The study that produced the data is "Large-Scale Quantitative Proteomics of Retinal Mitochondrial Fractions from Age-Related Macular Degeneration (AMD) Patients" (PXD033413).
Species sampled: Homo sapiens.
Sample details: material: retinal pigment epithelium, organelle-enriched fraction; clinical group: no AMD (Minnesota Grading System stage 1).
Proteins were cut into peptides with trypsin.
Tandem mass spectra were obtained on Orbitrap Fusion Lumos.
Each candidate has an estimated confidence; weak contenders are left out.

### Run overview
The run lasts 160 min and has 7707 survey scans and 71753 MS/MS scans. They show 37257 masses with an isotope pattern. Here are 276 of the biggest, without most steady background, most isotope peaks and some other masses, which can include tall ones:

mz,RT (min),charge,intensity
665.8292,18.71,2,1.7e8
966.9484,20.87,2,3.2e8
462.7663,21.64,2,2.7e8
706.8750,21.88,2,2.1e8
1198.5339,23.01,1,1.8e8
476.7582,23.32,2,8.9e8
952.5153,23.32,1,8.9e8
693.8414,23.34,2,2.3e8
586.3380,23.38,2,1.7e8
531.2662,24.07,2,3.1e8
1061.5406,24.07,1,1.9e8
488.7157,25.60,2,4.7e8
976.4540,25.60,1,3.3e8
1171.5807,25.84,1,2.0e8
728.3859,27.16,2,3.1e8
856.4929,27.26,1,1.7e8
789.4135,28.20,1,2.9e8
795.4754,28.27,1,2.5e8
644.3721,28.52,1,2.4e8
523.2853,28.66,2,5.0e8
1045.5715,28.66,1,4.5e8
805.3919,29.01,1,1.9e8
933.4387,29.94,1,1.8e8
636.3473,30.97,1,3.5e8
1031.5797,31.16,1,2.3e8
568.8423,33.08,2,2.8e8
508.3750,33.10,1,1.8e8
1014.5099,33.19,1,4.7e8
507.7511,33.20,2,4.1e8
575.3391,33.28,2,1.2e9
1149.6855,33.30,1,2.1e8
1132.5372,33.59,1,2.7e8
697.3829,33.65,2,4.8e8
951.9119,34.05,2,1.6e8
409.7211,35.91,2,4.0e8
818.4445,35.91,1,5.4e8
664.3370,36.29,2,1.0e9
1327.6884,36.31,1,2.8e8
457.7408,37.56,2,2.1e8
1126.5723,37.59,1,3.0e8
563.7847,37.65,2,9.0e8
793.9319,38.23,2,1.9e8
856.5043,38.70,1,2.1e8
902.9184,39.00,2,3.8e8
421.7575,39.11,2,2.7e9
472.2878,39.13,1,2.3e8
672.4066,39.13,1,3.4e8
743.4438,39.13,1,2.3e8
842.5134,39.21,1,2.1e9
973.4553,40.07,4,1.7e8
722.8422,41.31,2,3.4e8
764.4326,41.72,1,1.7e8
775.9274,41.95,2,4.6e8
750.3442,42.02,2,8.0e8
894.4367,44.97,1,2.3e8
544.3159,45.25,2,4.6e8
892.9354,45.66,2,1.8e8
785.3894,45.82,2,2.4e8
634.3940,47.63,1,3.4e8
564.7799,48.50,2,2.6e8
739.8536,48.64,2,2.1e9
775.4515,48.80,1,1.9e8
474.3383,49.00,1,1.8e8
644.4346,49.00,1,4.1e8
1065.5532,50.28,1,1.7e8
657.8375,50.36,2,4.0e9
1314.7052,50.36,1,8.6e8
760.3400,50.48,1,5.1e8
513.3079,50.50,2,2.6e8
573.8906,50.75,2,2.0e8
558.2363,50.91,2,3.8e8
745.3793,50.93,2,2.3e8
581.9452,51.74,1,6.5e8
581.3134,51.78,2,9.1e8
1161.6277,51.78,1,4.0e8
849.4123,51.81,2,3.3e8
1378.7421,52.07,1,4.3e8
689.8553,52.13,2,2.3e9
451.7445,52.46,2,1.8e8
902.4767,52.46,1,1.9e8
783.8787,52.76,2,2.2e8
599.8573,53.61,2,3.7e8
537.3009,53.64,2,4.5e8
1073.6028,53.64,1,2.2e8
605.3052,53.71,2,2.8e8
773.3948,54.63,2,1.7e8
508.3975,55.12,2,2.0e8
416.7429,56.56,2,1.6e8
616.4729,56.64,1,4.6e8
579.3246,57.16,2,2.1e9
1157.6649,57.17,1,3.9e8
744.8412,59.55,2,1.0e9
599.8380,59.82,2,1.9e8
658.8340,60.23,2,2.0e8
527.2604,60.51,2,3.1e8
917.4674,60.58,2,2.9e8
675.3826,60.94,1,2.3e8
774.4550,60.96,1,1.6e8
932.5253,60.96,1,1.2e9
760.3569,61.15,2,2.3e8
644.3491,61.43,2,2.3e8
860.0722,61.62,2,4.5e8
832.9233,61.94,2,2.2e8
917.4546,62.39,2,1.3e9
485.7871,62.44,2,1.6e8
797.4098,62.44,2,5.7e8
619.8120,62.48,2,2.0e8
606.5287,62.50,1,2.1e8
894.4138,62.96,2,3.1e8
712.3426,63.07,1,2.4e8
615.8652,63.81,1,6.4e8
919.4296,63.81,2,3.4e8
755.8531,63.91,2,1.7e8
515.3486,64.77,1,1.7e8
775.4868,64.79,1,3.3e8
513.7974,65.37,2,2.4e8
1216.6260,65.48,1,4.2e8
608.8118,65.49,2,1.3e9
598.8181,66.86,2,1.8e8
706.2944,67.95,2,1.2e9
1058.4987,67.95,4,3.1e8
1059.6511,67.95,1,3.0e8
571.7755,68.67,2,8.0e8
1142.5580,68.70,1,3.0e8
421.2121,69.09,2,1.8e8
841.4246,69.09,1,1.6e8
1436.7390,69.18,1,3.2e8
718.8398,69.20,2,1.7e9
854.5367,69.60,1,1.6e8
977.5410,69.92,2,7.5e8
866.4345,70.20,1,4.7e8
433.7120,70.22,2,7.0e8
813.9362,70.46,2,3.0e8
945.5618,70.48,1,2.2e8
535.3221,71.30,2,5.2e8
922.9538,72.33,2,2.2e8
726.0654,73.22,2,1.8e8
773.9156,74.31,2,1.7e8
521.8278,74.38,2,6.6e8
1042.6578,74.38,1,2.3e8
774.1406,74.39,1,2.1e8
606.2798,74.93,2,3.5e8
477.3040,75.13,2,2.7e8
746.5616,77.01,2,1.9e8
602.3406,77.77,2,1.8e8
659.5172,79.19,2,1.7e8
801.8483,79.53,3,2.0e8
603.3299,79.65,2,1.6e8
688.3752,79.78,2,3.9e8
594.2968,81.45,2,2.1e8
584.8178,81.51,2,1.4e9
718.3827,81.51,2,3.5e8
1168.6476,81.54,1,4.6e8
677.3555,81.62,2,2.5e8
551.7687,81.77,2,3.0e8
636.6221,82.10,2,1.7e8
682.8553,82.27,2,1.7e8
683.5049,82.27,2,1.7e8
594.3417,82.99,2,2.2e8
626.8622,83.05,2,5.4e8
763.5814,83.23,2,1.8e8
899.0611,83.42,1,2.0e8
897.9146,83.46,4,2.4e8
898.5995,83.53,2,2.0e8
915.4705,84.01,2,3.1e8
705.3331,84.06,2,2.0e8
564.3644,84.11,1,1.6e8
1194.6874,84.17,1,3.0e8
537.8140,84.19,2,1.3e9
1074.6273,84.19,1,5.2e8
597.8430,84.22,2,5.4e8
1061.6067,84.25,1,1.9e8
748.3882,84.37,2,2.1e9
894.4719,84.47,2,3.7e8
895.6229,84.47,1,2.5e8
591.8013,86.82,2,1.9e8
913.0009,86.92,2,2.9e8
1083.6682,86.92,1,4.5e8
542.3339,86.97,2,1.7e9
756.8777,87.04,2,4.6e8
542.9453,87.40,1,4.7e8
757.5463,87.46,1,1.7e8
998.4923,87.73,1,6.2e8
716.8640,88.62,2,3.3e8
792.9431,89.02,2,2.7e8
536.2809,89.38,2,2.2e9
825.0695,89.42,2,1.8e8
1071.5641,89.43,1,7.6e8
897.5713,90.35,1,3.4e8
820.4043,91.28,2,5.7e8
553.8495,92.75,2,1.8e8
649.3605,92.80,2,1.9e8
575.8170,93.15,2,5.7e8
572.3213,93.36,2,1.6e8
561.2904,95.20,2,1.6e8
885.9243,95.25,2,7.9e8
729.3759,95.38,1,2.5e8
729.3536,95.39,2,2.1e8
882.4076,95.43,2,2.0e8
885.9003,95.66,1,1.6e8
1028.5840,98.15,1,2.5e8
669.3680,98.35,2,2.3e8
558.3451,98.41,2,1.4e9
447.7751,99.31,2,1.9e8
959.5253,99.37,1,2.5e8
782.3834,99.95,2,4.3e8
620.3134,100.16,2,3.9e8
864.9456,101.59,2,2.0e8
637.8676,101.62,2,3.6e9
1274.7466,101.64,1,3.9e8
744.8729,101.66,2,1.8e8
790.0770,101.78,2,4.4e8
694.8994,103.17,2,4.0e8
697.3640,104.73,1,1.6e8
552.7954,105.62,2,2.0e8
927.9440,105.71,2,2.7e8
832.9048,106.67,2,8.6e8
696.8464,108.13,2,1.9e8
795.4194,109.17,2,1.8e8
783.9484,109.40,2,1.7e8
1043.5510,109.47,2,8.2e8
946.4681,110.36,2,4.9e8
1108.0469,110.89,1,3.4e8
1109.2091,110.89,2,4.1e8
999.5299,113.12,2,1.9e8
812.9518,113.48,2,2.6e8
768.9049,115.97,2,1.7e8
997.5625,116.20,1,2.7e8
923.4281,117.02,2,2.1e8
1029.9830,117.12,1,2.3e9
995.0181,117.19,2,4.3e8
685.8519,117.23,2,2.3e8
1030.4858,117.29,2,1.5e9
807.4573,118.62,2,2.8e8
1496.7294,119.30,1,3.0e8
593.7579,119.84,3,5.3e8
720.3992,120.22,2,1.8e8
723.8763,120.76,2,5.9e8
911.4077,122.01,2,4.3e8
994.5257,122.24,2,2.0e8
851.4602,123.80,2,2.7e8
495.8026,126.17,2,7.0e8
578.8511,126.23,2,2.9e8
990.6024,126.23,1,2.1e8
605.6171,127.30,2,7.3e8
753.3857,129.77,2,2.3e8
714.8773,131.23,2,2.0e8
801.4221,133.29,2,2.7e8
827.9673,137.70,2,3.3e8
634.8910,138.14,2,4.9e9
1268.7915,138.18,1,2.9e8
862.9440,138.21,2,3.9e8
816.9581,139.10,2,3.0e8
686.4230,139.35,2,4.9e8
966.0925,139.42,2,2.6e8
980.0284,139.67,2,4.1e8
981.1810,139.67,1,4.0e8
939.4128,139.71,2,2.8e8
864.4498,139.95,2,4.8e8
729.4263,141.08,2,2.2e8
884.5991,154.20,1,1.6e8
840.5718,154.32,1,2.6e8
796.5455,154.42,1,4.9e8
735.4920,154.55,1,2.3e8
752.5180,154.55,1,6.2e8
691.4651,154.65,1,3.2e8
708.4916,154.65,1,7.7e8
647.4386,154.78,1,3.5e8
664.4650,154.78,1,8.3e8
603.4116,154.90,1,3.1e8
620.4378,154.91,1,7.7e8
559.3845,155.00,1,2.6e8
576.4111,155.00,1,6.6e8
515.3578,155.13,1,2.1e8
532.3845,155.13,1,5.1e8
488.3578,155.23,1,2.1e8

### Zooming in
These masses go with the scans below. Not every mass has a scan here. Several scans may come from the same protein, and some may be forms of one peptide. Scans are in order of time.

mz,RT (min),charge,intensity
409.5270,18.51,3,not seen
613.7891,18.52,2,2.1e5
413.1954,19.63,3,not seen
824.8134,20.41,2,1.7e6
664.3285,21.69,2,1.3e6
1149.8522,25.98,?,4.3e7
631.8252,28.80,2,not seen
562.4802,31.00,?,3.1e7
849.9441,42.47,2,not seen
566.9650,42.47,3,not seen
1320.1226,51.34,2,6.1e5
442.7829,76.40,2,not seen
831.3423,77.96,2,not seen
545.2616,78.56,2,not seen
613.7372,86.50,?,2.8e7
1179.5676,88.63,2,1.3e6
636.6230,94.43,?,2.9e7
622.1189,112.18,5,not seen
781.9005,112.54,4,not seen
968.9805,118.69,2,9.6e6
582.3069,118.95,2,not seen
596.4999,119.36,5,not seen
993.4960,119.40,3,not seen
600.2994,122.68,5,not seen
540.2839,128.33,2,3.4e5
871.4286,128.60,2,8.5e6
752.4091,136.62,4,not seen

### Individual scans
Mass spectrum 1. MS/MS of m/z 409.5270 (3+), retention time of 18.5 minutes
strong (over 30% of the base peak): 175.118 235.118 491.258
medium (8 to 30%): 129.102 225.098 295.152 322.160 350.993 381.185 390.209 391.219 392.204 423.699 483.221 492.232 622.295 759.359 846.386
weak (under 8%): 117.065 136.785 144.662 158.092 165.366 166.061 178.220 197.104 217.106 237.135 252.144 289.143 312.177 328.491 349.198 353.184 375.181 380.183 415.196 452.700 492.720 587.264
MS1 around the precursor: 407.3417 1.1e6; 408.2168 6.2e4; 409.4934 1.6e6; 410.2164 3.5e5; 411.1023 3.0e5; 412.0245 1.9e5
Best match: SGVHSHMTNTR 99%
What each peak is: 117.07: a2, 158.09: y1-NH3, 175.12: y1, 197.10: int(HS-CO), 225.10: int(HS), 237.14: int(VH), 380.18: y6++, 381.19: b4, 390.21: y3, 423.70: y7++, 483.22: y8-H2O++, 491.26: y4, 492.23: y8++, 587.26: b6-H2O, 622.30: y5, 759.36: y6, 846.39: y7

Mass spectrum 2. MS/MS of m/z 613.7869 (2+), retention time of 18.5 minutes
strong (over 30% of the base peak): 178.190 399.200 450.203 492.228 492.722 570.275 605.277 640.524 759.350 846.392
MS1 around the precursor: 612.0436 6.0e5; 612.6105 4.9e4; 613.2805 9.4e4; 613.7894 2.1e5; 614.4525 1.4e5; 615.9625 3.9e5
Same neutral mass as scan 1, at another charge and at about the same time. Recurring here: scan 1's y6, y7 and y8++.
Best match: SGVHSHMTNTR 99%
What each peak is: 450.20: b5-H2O, 492.23: y8++, 570.28: y10++, 605.28: b6, 759.35: y6, 846.39: y7

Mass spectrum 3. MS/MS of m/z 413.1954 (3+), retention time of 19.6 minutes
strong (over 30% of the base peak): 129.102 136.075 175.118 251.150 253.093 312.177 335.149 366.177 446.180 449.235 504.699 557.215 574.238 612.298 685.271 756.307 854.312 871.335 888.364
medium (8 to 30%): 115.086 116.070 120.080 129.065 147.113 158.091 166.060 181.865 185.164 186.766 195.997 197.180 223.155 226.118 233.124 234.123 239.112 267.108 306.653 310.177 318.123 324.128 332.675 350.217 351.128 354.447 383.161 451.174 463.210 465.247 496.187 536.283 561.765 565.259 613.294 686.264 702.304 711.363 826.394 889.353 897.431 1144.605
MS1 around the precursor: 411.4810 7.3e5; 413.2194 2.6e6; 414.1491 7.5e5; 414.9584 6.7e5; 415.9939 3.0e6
Best match: VLHDAQQ[Ammonia-loss]QC[Carbamidomethyl]R 65%; or VLHDAQQQ[Ammonia-loss]C[Carbamidomethyl]R 5%
Too few site-determining ions to place the modification firmly.
What each peak is, assuming the first: 158.09: y1-NH3, 175.12: y1, 185.16: a2, 233.12: b4++, 318.12: y2-NH3, 324.13: int(HDA), 332.68: b6++, 335.15: y2, 350.22: b3, 366.18: int(LHD), 446.18: y3-NH3, 463.21: y3, 465.25: b4, 504.70: y8-NH3++, 536.28: b5, 557.22: y4-NH3, 574.24: y4, 685.27: y5-NH3, 702.30: y5, 756.31: y6-NH3, 871.34: y7-NH3, 888.36: y7

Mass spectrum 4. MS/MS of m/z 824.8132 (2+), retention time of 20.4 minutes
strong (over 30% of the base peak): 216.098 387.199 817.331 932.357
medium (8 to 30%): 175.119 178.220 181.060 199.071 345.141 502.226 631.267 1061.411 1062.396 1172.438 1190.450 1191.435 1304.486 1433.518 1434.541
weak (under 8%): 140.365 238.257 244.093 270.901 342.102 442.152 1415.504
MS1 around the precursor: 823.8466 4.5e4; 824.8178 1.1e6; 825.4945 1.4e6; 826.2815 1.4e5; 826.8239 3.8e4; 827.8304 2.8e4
Best match: SQENEEDGEEDPDR 99%
What each peak is: 175.12: y1, 199.07: b2-NH3, 216.10: b2, 244.09: int(EN), 345.14: b3, 387.20: y3, 442.15: b4-NH3, 502.23: y4, 631.27: y5, 817.33: y7, 932.36: y8, 1172.44: y10-H2O, 1190.45: y10, 1304.49: y11, 1433.52: y12

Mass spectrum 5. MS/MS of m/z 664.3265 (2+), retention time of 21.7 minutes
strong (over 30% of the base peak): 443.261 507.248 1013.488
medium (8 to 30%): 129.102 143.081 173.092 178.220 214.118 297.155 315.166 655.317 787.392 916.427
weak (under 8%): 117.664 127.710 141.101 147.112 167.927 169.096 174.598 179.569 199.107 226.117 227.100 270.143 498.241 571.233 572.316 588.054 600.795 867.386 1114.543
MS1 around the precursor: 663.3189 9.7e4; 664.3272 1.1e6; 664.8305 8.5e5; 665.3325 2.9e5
Best match: AAATPESQEPQAK 99%
What each peak is: 129.10: y1-H2O, 143.08: b2, 147.11: y1, 173.09: int(AT), 199.11: int(TP), 214.12: b3, 226.12: int(PQ), 227.10: int(PE), 270.14: int(ATP), 297.16: b4-H2O, 315.17: b4, 443.26: y4, 498.24: y9-H2O++, 507.25: y9++, 571.23: int(PESQE), 655.32: prec-H2O++, 787.39: y7, 867.39: b9-H2O, 916.43: y8, 1013.49: y9, 1114.54: y10

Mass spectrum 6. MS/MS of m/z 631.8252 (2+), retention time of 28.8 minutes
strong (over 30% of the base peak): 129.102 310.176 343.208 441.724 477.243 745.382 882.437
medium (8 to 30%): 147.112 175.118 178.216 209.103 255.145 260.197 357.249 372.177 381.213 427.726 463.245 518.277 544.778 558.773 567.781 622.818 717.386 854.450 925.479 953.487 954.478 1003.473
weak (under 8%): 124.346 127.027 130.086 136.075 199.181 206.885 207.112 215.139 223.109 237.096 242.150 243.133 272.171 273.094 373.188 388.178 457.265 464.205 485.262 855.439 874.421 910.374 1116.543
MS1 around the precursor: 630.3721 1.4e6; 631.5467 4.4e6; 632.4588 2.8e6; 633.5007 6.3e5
Best match: RC[Carbamidomethyl]FPAIHAYK 99%
What each peak is: 129.10: y1-H2O, 130.09: y1-NH3, 136.08: immonium Y, 147.11: y1, 209.10: int(HA), 310.18: y2, 373.19: b6++, 381.21: y3, 441.72: b7++, 464.21: b3, 477.24: b8++, 518.28: y4, 558.77: b9++, 622.82: prec-H2O++, 717.39: a6, 745.38: b6, 854.45: a7, 882.44: b7, 925.48: a8, 953.49: b8, 1116.54: b9

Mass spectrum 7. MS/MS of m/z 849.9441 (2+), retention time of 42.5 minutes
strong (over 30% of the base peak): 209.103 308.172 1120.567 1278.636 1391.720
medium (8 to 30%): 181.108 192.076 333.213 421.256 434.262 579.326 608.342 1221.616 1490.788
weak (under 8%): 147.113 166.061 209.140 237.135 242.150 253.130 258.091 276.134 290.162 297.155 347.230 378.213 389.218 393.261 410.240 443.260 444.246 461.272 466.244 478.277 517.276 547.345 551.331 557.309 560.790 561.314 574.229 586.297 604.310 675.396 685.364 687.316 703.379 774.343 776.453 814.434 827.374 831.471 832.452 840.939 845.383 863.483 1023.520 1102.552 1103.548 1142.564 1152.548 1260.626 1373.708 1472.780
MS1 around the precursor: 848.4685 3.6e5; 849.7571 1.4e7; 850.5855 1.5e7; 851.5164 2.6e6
Best match: AHVIGTPC[Carbamidomethyl]STQISSLK 99%
What each peak is: 147.11: y1, 181.11: a2, 209.10: b2, 209.14: int(HV-CO), 237.14: int(HV), 242.15: int(QI), 258.09: int(PC[Carbamidomethyl]), 290.16: b3-H2O, 308.17: b3, 347.23: y3, 393.26: a4, 421.26: b4, 434.26: y4, 478.28: b5, 547.35: y5, 551.33: a6, 560.79: y10++, 561.31: b6-H2O, 574.23: int(PC[Carbamidomethyl]STQ), 579.33: b6, 687.32: int(PC[Carbamidomethyl]STQI), 776.45: y7, 814.43: y15++, 840.94: prec-H2O++, 863.48: y8, 1023.52: y9, 1102.55: y10-H2O, 1103.55: y10-NH3, 1120.57: y10, 1152.55: b11, 1221.62: y11, 1260.63: y12-H2O, 1278.64: y12, 1373.71: y13-H2O, 1391.72: y13, 1472.78: y14-H2O, 1490.79: y14

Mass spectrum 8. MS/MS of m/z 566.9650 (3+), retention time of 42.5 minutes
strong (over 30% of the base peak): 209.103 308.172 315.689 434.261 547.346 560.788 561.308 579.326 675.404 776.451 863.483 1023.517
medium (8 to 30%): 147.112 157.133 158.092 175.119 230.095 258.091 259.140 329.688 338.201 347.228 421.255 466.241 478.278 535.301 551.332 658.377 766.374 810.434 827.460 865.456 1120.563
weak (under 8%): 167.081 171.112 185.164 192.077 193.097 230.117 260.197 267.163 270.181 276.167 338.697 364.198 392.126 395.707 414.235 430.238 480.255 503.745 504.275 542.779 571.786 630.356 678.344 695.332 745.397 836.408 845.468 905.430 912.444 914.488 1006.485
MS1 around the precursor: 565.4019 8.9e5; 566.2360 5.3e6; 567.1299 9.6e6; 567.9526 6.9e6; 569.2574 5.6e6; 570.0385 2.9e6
Same neutral mass as scan 7, in a different charge state and at about the same time. Shared peaks include scan 7's y3, y4, y5, y7, y8, y9, y10 and y10++.
Best match: AHVIGTPC[Carbamidomethyl]STQISSLK 99%
What each peak is: 147.11: y1, 171.11: int(IG), 209.10: b2, 230.10: int(PC[Carbamidomethyl]-CO), 258.09: int(PC[Carbamidomethyl]), 260.20: y2, 270.18: int(VIG), 308.17: b3, 329.69: b7-H2O++, 347.23: y3, 421.26: b4, 434.26: y4, 478.28: b5, 503.75: b10-H2O++, 547.35: y5, 551.33: a6, 560.79: y10++, 561.31: b6-H2O, 579.33: b6, 675.40: y6, 776.45: y7, 836.41: b8, 845.47: y8-H2O, 863.48: y8, 905.43: b9-H2O, 1006.49: b10-H2O, 1023.52: y9, 1120.56: y10

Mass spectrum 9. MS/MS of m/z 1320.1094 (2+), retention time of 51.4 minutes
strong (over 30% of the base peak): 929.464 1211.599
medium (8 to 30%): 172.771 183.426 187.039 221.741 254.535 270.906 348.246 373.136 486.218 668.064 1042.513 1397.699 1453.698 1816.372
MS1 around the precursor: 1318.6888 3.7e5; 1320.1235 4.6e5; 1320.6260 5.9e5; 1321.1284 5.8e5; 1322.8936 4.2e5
Best match: DEAGIVSQEEQGGQPGQPTGQEELR 60%
What each peak is: 373.14: b4, 486.22: b5, 929.46: y8, 1211.60: y11, 1453.70: y14

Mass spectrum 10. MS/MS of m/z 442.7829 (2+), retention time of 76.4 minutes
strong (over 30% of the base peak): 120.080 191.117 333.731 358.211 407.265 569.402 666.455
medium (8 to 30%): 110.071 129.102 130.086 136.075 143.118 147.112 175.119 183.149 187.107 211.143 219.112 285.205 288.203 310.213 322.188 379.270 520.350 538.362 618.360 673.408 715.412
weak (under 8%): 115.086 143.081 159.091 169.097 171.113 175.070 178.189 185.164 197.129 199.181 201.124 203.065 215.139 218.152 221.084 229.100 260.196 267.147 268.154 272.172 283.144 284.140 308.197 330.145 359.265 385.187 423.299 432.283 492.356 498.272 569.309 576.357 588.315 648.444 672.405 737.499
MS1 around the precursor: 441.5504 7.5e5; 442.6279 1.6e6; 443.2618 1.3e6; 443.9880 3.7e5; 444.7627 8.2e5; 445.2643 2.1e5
Best match: FAPPLVIK 99%
What each peak is: 120.08: immonium F, 129.10: y1-H2O, 130.09: y1-NH3, 147.11: y1, 169.10: int(AP), 183.15: int(PL-CO), 191.12: a2, 211.14: int(PL), 219.11: b2, 260.20: y2, 285.21: y5++, 308.20: int(PPL), 310.21: int(PLV), 333.73: y6++, 359.27: y3, 407.27: int(PPLV), 423.30: int(PLVI), 520.35: int(PPLVI), 569.40: y5, 666.46: y6, 737.50: y7

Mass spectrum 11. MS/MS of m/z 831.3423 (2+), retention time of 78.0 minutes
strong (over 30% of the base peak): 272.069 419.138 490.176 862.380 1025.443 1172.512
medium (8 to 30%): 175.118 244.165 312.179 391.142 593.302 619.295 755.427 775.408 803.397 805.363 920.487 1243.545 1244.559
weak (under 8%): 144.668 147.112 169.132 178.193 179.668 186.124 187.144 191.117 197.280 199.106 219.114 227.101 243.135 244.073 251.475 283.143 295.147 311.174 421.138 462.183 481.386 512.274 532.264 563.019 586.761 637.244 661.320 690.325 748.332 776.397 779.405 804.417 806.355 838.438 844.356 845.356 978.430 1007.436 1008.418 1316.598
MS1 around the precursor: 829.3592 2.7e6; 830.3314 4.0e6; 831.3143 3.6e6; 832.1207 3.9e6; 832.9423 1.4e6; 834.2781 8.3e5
Best match: C[Carbamidomethyl]Q[Ammonia-loss]FAFYGGESGYHR 75%
What each peak is: 175.12: y1, 191.12: int(FA-CO), 219.11: int(FA), 244.07: a2, 272.07: b2, 312.18: y2, 391.14: a3, 419.14: b3, 462.18: a4, 490.18: b4, 532.26: y4, 586.76: y10++, 619.30: y5, 637.24: b5, 748.33: y6, 805.36: y7, 845.36: y8-NH3, 862.38: y8, 1007.44: y9-H2O, 1008.42: y9-NH3, 1025.44: y9, 1172.51: y10, 1243.55: y11, 1244.56: y11 iso1

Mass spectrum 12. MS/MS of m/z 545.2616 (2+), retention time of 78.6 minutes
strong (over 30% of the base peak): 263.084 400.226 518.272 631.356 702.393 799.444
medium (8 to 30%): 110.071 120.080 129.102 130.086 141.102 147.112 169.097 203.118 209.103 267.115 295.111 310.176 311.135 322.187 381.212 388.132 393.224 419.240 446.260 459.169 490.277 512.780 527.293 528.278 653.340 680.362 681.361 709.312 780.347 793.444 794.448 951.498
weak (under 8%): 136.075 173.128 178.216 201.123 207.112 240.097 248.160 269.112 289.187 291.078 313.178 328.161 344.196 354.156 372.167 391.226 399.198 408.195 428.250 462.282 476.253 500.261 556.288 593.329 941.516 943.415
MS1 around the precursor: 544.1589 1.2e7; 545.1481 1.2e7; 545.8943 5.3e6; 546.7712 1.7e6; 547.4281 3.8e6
Relative to scan 6, this peptide measures about 173.13 Da lighter. Shared peaks include that scan's y1, y2, y3 and y4. Shifted by that mass: scan 6's b3 to 291.08 (b2 here), b7 to 709.31 (b6 here), b8 to 780.35 (b7 here), b9 to 943.42 (b8 here).
Best match: C[Pyro-carbamidomethyl]FPAIHAYK 75%
What each peak is: 110.07: immonium H, 120.08: immonium F, 129.10: y1-H2O, 130.09: y1-NH3, 136.08: immonium Y, 141.10: int(PA-CO), 147.11: y1, 169.10: int(PA), 209.10: int(HA), 263.08: a2, 291.08: b2, 310.18: y2, 322.19: int(AIH), 372.17: int(HAY), 381.21: y3, 388.13: b3, 393.22: int(AIHA), 400.23: y7++, 419.24: int(PAIH), 459.17: b4, 490.28: int(PAIHA), 500.26: y4-H2O, 518.27: y4, 631.36: y5, 653.34: int(PAIHAY), 702.39: y6, 709.31: b6, 780.35: b7, 799.44: y7, 943.42: b8

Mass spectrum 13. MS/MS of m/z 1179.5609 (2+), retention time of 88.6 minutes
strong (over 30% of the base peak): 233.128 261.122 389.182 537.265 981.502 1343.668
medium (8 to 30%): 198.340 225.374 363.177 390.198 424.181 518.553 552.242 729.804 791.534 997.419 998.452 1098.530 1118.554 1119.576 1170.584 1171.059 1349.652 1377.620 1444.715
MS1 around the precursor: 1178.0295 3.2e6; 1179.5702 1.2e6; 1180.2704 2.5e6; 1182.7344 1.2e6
Best match: YPYQSFQTPQHPSFLFQDK 99%
What each peak is: 233.13: a2, 261.12: b2, 363.18: int(PQH), 389.18: int(PYQ), 390.20: y3, 424.18: b3, 537.27: y4, 552.24: b4, 981.50: y8, 1118.55: y9, 1171.06: prec-NH3++, 1343.67: y11, 1377.62: b11, 1444.72: y12

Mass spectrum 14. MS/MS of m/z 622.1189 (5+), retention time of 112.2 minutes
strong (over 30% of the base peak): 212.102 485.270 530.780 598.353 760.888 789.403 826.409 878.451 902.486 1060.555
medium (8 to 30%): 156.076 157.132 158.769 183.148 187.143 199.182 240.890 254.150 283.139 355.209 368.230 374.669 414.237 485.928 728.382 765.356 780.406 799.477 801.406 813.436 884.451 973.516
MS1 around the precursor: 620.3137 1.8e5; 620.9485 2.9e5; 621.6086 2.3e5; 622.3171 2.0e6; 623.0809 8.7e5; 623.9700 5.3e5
Best match: KVADALTNAVAHVDDMPNALSALSD[Dehydrated]LHAHK 25%; or KVADALTNAVAHVDDMPNALSALS[Dehydrated]DLHAHK 10%
Too few site-determining ions to place the modification firmly.
What each peak is, assuming the first: 212.10: int(PN), 283.14: int(PNA), 355.21: y3, 414.24: b4, 485.27: b5, 485.93: y14+++, 530.78: y10++, 598.35: b6, 728.38: y14++, 760.89: b15++, 789.40: y7, 813.44: b8, 826.41: b16++, 902.49: y8, 973.52: y9, 1060.56: y10

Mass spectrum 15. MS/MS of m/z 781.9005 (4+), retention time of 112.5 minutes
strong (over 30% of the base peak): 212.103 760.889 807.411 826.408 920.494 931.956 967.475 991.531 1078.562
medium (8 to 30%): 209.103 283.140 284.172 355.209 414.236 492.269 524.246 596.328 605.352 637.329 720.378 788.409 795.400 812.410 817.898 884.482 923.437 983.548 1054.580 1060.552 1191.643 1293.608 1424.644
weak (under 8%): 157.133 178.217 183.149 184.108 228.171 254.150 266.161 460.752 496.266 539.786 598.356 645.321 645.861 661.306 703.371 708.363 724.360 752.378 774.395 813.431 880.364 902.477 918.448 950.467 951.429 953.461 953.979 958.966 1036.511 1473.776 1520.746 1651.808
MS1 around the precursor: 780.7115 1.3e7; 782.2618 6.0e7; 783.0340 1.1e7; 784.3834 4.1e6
Best match: KVADALTNAVAHVDDMPNALSALSDLHAHK 99%
What each peak is: 184.11: int(PN-CO), 209.10: int(AH), 212.10: int(PN), 228.17: b2, 266.16: y2-H2O, 283.14: int(PNA), 284.17: y2, 355.21: y3, 414.24: b4, 460.75: y8++, 492.27: y4, 496.27: y9++, 539.79: y10++, 596.33: b12++, 598.36: b6, 605.35: y5, 645.32: b19+++, 645.86: b13++, 703.37: b14++, 720.38: y6, 752.38: b15-NH3++, 760.89: b15++, 807.41: y7, 817.90: b16-NH3++, 826.41: b16++, 884.48: b9, 902.48: y8-H2O, 920.49: y8, 923.44: b18-NH3++, 931.96: b18++, 958.97: b19-NH3++, 967.48: b19++, 983.55: b10, 991.53: y9, 1054.58: b11, 1060.55: y10-H2O, 1078.56: y10, 1191.64: b12, 1473.78: y14, 1651.81: b16

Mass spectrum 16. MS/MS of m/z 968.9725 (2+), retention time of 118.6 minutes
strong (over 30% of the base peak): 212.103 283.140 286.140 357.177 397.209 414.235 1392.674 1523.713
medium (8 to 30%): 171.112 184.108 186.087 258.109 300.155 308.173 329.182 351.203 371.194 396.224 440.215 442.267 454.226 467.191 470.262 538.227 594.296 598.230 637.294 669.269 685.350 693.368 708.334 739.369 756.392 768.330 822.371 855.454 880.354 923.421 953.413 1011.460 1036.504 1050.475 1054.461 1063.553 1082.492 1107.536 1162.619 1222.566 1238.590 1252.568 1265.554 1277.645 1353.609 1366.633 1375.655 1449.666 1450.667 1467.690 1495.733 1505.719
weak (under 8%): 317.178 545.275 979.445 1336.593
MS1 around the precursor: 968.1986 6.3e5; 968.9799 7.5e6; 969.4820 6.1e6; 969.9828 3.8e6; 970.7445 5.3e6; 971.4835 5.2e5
Best match: VADALTNAVAHVDDMPNAL 99%
What each peak is: 171.11: b2, 184.11: int(PN-CO), 186.09: int(NA), 212.10: int(PN), 258.11: int(ADA), 283.14: int(PNA), 286.14: b3, 300.16: y3-NH3, 308.17: int(VAH), 317.18: y3, 329.18: a4, 357.18: b4, 371.19: int(ADAL), 396.22: y4-H2O, 397.21: y4-NH3, 414.24: y4, 442.27: a5, 467.19: int(HVDD), 470.26: b5, 545.28: y5, 685.35: b7, 756.39: b8, 855.45: b9, 1011.46: y9, 1063.55: b11, 1082.49: y10, 1162.62: b12, 1277.65: b13, 1366.63: y13, 1375.66: b14-NH3, 1392.67: b14, 1449.67: y14-H2O, 1450.67: y14-NH3, 1467.69: y14, 1523.71: b15

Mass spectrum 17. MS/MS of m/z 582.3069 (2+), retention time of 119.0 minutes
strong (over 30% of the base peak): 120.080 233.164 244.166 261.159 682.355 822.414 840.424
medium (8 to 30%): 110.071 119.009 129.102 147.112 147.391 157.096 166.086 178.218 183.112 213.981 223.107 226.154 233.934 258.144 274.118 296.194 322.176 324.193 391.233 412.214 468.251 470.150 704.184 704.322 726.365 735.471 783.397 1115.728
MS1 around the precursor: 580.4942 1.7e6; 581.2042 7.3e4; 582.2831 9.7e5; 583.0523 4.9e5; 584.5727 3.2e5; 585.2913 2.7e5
Best match: [Gln->pyro-Glu]-QVIGTGSFFPK 99%
What each peak is: 120.08: immonium F, 129.10: y1-H2O, 147.11: y1, 183.11: a2, 226.15: y2-H2O, 244.17: y2, 296.19: a3, 324.19: b3, 391.23: y3, 468.25: y9-H2O++, 682.36: y6, 783.40: y7, 822.41: y8-H2O, 840.42: y8

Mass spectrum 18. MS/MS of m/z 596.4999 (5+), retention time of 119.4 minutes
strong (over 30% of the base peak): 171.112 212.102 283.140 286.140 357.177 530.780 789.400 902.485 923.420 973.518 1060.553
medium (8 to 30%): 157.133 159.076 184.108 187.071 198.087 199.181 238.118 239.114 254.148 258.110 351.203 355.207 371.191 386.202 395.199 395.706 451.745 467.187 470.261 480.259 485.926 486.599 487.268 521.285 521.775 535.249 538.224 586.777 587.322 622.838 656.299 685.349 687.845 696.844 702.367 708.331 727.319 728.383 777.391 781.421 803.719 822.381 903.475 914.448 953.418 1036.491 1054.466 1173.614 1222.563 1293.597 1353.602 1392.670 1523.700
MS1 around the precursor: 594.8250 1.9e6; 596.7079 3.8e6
Against scan 16, this peptide measures about 1041.53 Da heavier. Shared peaks include that scan's b2, b3, b4, b5, b7, b14 and b15.
Best match: VADALTNAVAHVDDMPNALSALSD[Dehydrated]LHAHK 80%
What each peak is: 159.08: int(SA), 171.11: b2, 184.11: int(PN-CO), 187.07: int(AD), 212.10: int(PN), 258.11: int(ADA), 283.14: int(PNA), 286.14: b3, 355.21: y3, 357.18: b4, 371.19: int(ADAL), 386.20: y7-H2O++, 395.20: y7++, 451.75: y8++, 467.19: int(HVDD), 470.26: b5, 485.93: y14+++, 487.27: y9++, 521.78: y10-H2O++, 530.78: y10++, 587.32: y11++, 622.84: y12++, 685.35: b7, 687.85: b14-H2O++, 696.84: b14++, 702.37: y6, 728.38: y14++, 789.40: y7, 902.49: y8, 973.52: y9, 1060.55: y10, 1392.67: b14, 1523.70: b15

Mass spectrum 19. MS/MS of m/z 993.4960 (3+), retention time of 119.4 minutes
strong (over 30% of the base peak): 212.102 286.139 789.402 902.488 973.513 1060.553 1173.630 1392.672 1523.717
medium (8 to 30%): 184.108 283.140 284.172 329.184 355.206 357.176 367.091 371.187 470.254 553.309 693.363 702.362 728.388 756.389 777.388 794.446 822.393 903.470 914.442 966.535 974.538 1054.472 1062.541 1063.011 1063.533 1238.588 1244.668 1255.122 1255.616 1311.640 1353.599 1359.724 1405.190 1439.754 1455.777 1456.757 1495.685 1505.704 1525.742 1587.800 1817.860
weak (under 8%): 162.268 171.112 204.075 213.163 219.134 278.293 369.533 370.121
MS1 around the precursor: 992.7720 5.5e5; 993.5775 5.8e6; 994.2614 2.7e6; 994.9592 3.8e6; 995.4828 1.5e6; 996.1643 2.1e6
Compared with scan 16, the neutral mass is about 1041.54 Da heavier. Recurring here: scan 16's b2, b3, b4, b5, b8, b11, b14 and b15. Shifted by that mass: scan 16's y4 to 1455.78 (y14 here).
Best match: VADALTNAVAHVDDMPNALSALSD[Dehydrated]LHAHK 80%; or VADALTNAVAHVDDMPNALSALS[Dehydrated]DLHAHK 5%
Too few site-determining ions to place the modification firmly.
What each peak is, assuming the first: 171.11: b2, 184.11: int(PN-CO), 212.10: int(PN), 283.14: int(PNA), 284.17: y2, 286.14: b3, 329.18: a4, 355.21: y3, 357.18: b4, 470.25: b5, 553.31: b6-H2O, 702.36: y6, 728.39: y14++, 756.39: b8, 789.40: y7, 902.49: y8, 973.51: y9, 1060.55: y10, 1063.53: b11, 1173.63: y11, 1244.67: y12, 1255.12: y24++, 1255.62: y24++ iso1, 1311.64: y25++, 1392.67: b14, 1455.78: y14, 1505.70: b15-H2O, 1523.72: b15

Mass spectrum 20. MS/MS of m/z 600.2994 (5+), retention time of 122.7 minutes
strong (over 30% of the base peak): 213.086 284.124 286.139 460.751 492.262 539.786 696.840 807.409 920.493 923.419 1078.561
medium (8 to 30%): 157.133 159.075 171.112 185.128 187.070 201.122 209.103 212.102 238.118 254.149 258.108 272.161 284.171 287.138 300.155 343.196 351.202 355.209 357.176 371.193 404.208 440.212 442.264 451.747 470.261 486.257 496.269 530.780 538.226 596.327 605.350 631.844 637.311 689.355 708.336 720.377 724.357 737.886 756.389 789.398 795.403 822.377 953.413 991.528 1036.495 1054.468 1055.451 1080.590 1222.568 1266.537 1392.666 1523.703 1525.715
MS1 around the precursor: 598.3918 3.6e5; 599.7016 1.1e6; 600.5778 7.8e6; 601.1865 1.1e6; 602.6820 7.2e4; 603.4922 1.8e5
Compared with scan 15, the neutral mass is about 127.11 Da lighter. Shared peaks include scan 15's y6, y7, y8, y8++, y9, y9++, y10 and y10++.
Best match: VADALTNAVAHVDDMPN[Deamidated]ALSALSDLHAHK 98%
What each peak is: 157.13: int(AL-CO), 159.08: int(SA), 171.11: b2, 185.13: int(AL), 187.07: int(AD), 201.12: int(LS), 209.10: int(AH), 213.09: int(PN[Deamidated]), 254.15: int(ALS-H2O), 258.11: int(ADA), 272.16: int(ALS), 284.12: int(PN[Deamidated]A), 284.17: y2, 286.14: b3, 300.16: int(DAL), 343.20: int(ALSA), 355.21: y3, 357.18: b4, 371.19: int(ADAL), 404.21: y7++, 442.26: a5, 451.75: y8-H2O++, 460.75: y8++, 470.26: b5, 492.26: y4, 496.27: y9++, 530.78: y10-H2O++, 539.79: y10++, 596.33: y11++, 605.35: y5, 631.84: y12++, 689.36: y13++, 696.84: b14++, 720.38: y6, 737.89: y14++, 756.39: b8, 789.40: y7-H2O, 807.41: y7, 920.49: y8, 991.53: y9, 1036.50: y19++, 1078.56: y10, 1392.67: b14, 1523.70: b15

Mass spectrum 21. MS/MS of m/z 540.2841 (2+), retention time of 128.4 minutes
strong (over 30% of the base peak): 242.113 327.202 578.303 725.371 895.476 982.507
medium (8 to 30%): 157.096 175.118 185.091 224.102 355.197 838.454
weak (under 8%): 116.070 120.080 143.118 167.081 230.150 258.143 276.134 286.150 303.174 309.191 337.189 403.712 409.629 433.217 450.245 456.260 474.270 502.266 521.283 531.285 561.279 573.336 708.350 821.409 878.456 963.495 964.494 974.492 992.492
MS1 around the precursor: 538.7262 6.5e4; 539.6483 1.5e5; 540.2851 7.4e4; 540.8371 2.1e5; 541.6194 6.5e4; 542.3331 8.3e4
Best match: PSGIFGAFQR 99%
What each peak is: 120.08: immonium F, 157.10: a2, 167.08: b2-H2O, 175.12: y1, 185.09: b2, 224.10: b3-H2O, 242.11: b3, 258.14: int(SGI), 276.13: int(FQ), 286.15: y2-NH3, 303.17: y2, 327.20: a4, 337.19: b4-H2O, 355.20: b4, 433.22: y3-NH3, 450.25: y3, 474.27: a5, 502.27: b5, 521.28: y4, 561.28: y5-NH3, 578.30: y5, 708.35: y6-NH3, 725.37: y6, 838.45: y7, 878.46: y8-NH3, 895.48: y8, 964.49: y9-H2O, 982.51: y9

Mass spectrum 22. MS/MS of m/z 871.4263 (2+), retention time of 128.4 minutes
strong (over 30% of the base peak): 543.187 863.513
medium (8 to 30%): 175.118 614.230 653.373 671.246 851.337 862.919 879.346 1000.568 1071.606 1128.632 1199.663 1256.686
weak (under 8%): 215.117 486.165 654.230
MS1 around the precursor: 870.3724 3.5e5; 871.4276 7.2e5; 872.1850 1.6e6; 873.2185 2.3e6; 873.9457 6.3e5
Best match: C[Carbamidomethyl]EVN[Ammonia-loss]GAGAHPLFAFLR 70%
What each peak is: 175.12: y1, 486.17: b4, 543.19: b5, 614.23: b6, 653.37: y5, 671.25: b7, 862.92: prec-NH3++, 863.51: y7, 879.35: b9, 1000.57: y8, 1071.61: y9, 1128.63: y10, 1199.66: y11, 1256.69: y12

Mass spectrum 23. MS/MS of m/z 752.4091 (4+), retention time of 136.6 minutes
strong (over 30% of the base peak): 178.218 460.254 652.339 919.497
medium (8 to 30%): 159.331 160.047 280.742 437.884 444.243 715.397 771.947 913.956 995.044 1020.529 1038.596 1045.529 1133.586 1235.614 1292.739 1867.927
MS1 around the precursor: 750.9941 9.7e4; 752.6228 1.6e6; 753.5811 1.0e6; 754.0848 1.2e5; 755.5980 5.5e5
Best match: LLSHC[Carbamidomethyl]LLVTLAAHLPAEFTPAVHASLD[Dehydrated]K 25%; or LLSHC[Carbamidomethyl]LLVTLAAHLPAEFTPAVHAS[Dehydrated]LDK 10%
Too few site-determining ions to place the modification firmly.
What each peak is, assuming the first: 444.24: y4, 460.25: y9++, 652.34: y6, 715.40: b13++, 771.95: b14++, 919.50: y9, 1020.53: y10, 1292.74: b12

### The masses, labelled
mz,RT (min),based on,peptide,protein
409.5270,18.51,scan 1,SGVHSHMTNTR,OPLAH
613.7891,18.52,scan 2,SGVHSHMTNTR,OPLAH
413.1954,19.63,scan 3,VLHDAQQ[Ammonia-loss]QC[Carbamidomethyl]R (uncertain),"ILVBL, if the peptide is right"
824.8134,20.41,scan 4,SQENEEDGEEDPDR,PSEN2
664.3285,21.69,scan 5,AAATPESQEPQAK,MARCKSL1
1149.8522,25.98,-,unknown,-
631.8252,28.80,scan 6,RC[Carbamidomethyl]FPAIHAYK,SLC44A2
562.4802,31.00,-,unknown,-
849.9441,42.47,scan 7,AHVIGTPC[Carbamidomethyl]STQISSLK,OMG
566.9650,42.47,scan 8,AHVIGTPC[Carbamidomethyl]STQISSLK,OMG
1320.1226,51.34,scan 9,DEAGIVSQEEQGGQPGQPTGQEELR (uncertain),"WDR81, if the peptide is right"
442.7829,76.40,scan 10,FAPPLVIK,OAT
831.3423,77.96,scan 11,C[Carbamidomethyl]Q[Ammonia-loss]FAFYGGESGYHR (uncertain),"SLC44A2, if the peptide is right"
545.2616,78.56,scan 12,C[Pyro-carbamidomethyl]FPAIHAYK (uncertain),"SLC44A2, if the peptide is right"
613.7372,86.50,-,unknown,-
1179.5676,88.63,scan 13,YPYQSFQTPQHPSFLFQDK,LGALS3BP
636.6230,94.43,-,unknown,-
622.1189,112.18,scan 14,KVADALTNAVAHVDDMPNALSALSD[Dehydrated]LHAHK (only a guess),"HBA1 (or a close relative), if the peptide is right"
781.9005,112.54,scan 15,KVADALTNAVAHVDDMPNALSALSDLHAHK,HBA1 (or a close relative)
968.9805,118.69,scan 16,VADALTNAVAHVDDMPNAL,HBA1 (or a close relative)
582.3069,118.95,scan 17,[Gln->pyro-Glu]-QVIGTGSFFPK,FHL1
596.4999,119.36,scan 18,VADALTNAVAHVDDMPNALSALSD[Dehydrated]LHAHK (uncertain),"HBA1 (or a close relative), if the peptide is right"
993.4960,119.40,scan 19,VADALTNAVAHVDDMPNALSALSD[Dehydrated]LHAHK (site uncertain),HBA1 (or a close relative)
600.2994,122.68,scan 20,VADALTNAVAHVDDMPN[Deamidated]ALSALSDLHAHK,HBA1 (or a close relative)
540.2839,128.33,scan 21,PSGIFGAFQR,ATP5MF
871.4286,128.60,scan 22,C[Carbamidomethyl]EVN[Ammonia-loss]GAGAHPLFAFLR (uncertain),"GPX1, if the peptide is right"
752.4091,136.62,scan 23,LLSHC[Carbamidomethyl]LLVTLAAHLPAEFTPAVHASLD[Dehydrated]K (only a guess),"HBA1 (or a close relative), if the peptide is right"

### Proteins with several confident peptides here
- Scans 15, 16, 19 and 20: 3 peptides of Hemoglobin subunit alpha (HBA1, P69905). These scans cover residues 62-91 of its 142 residues. Scans 14, 18 and 23 may belong here too.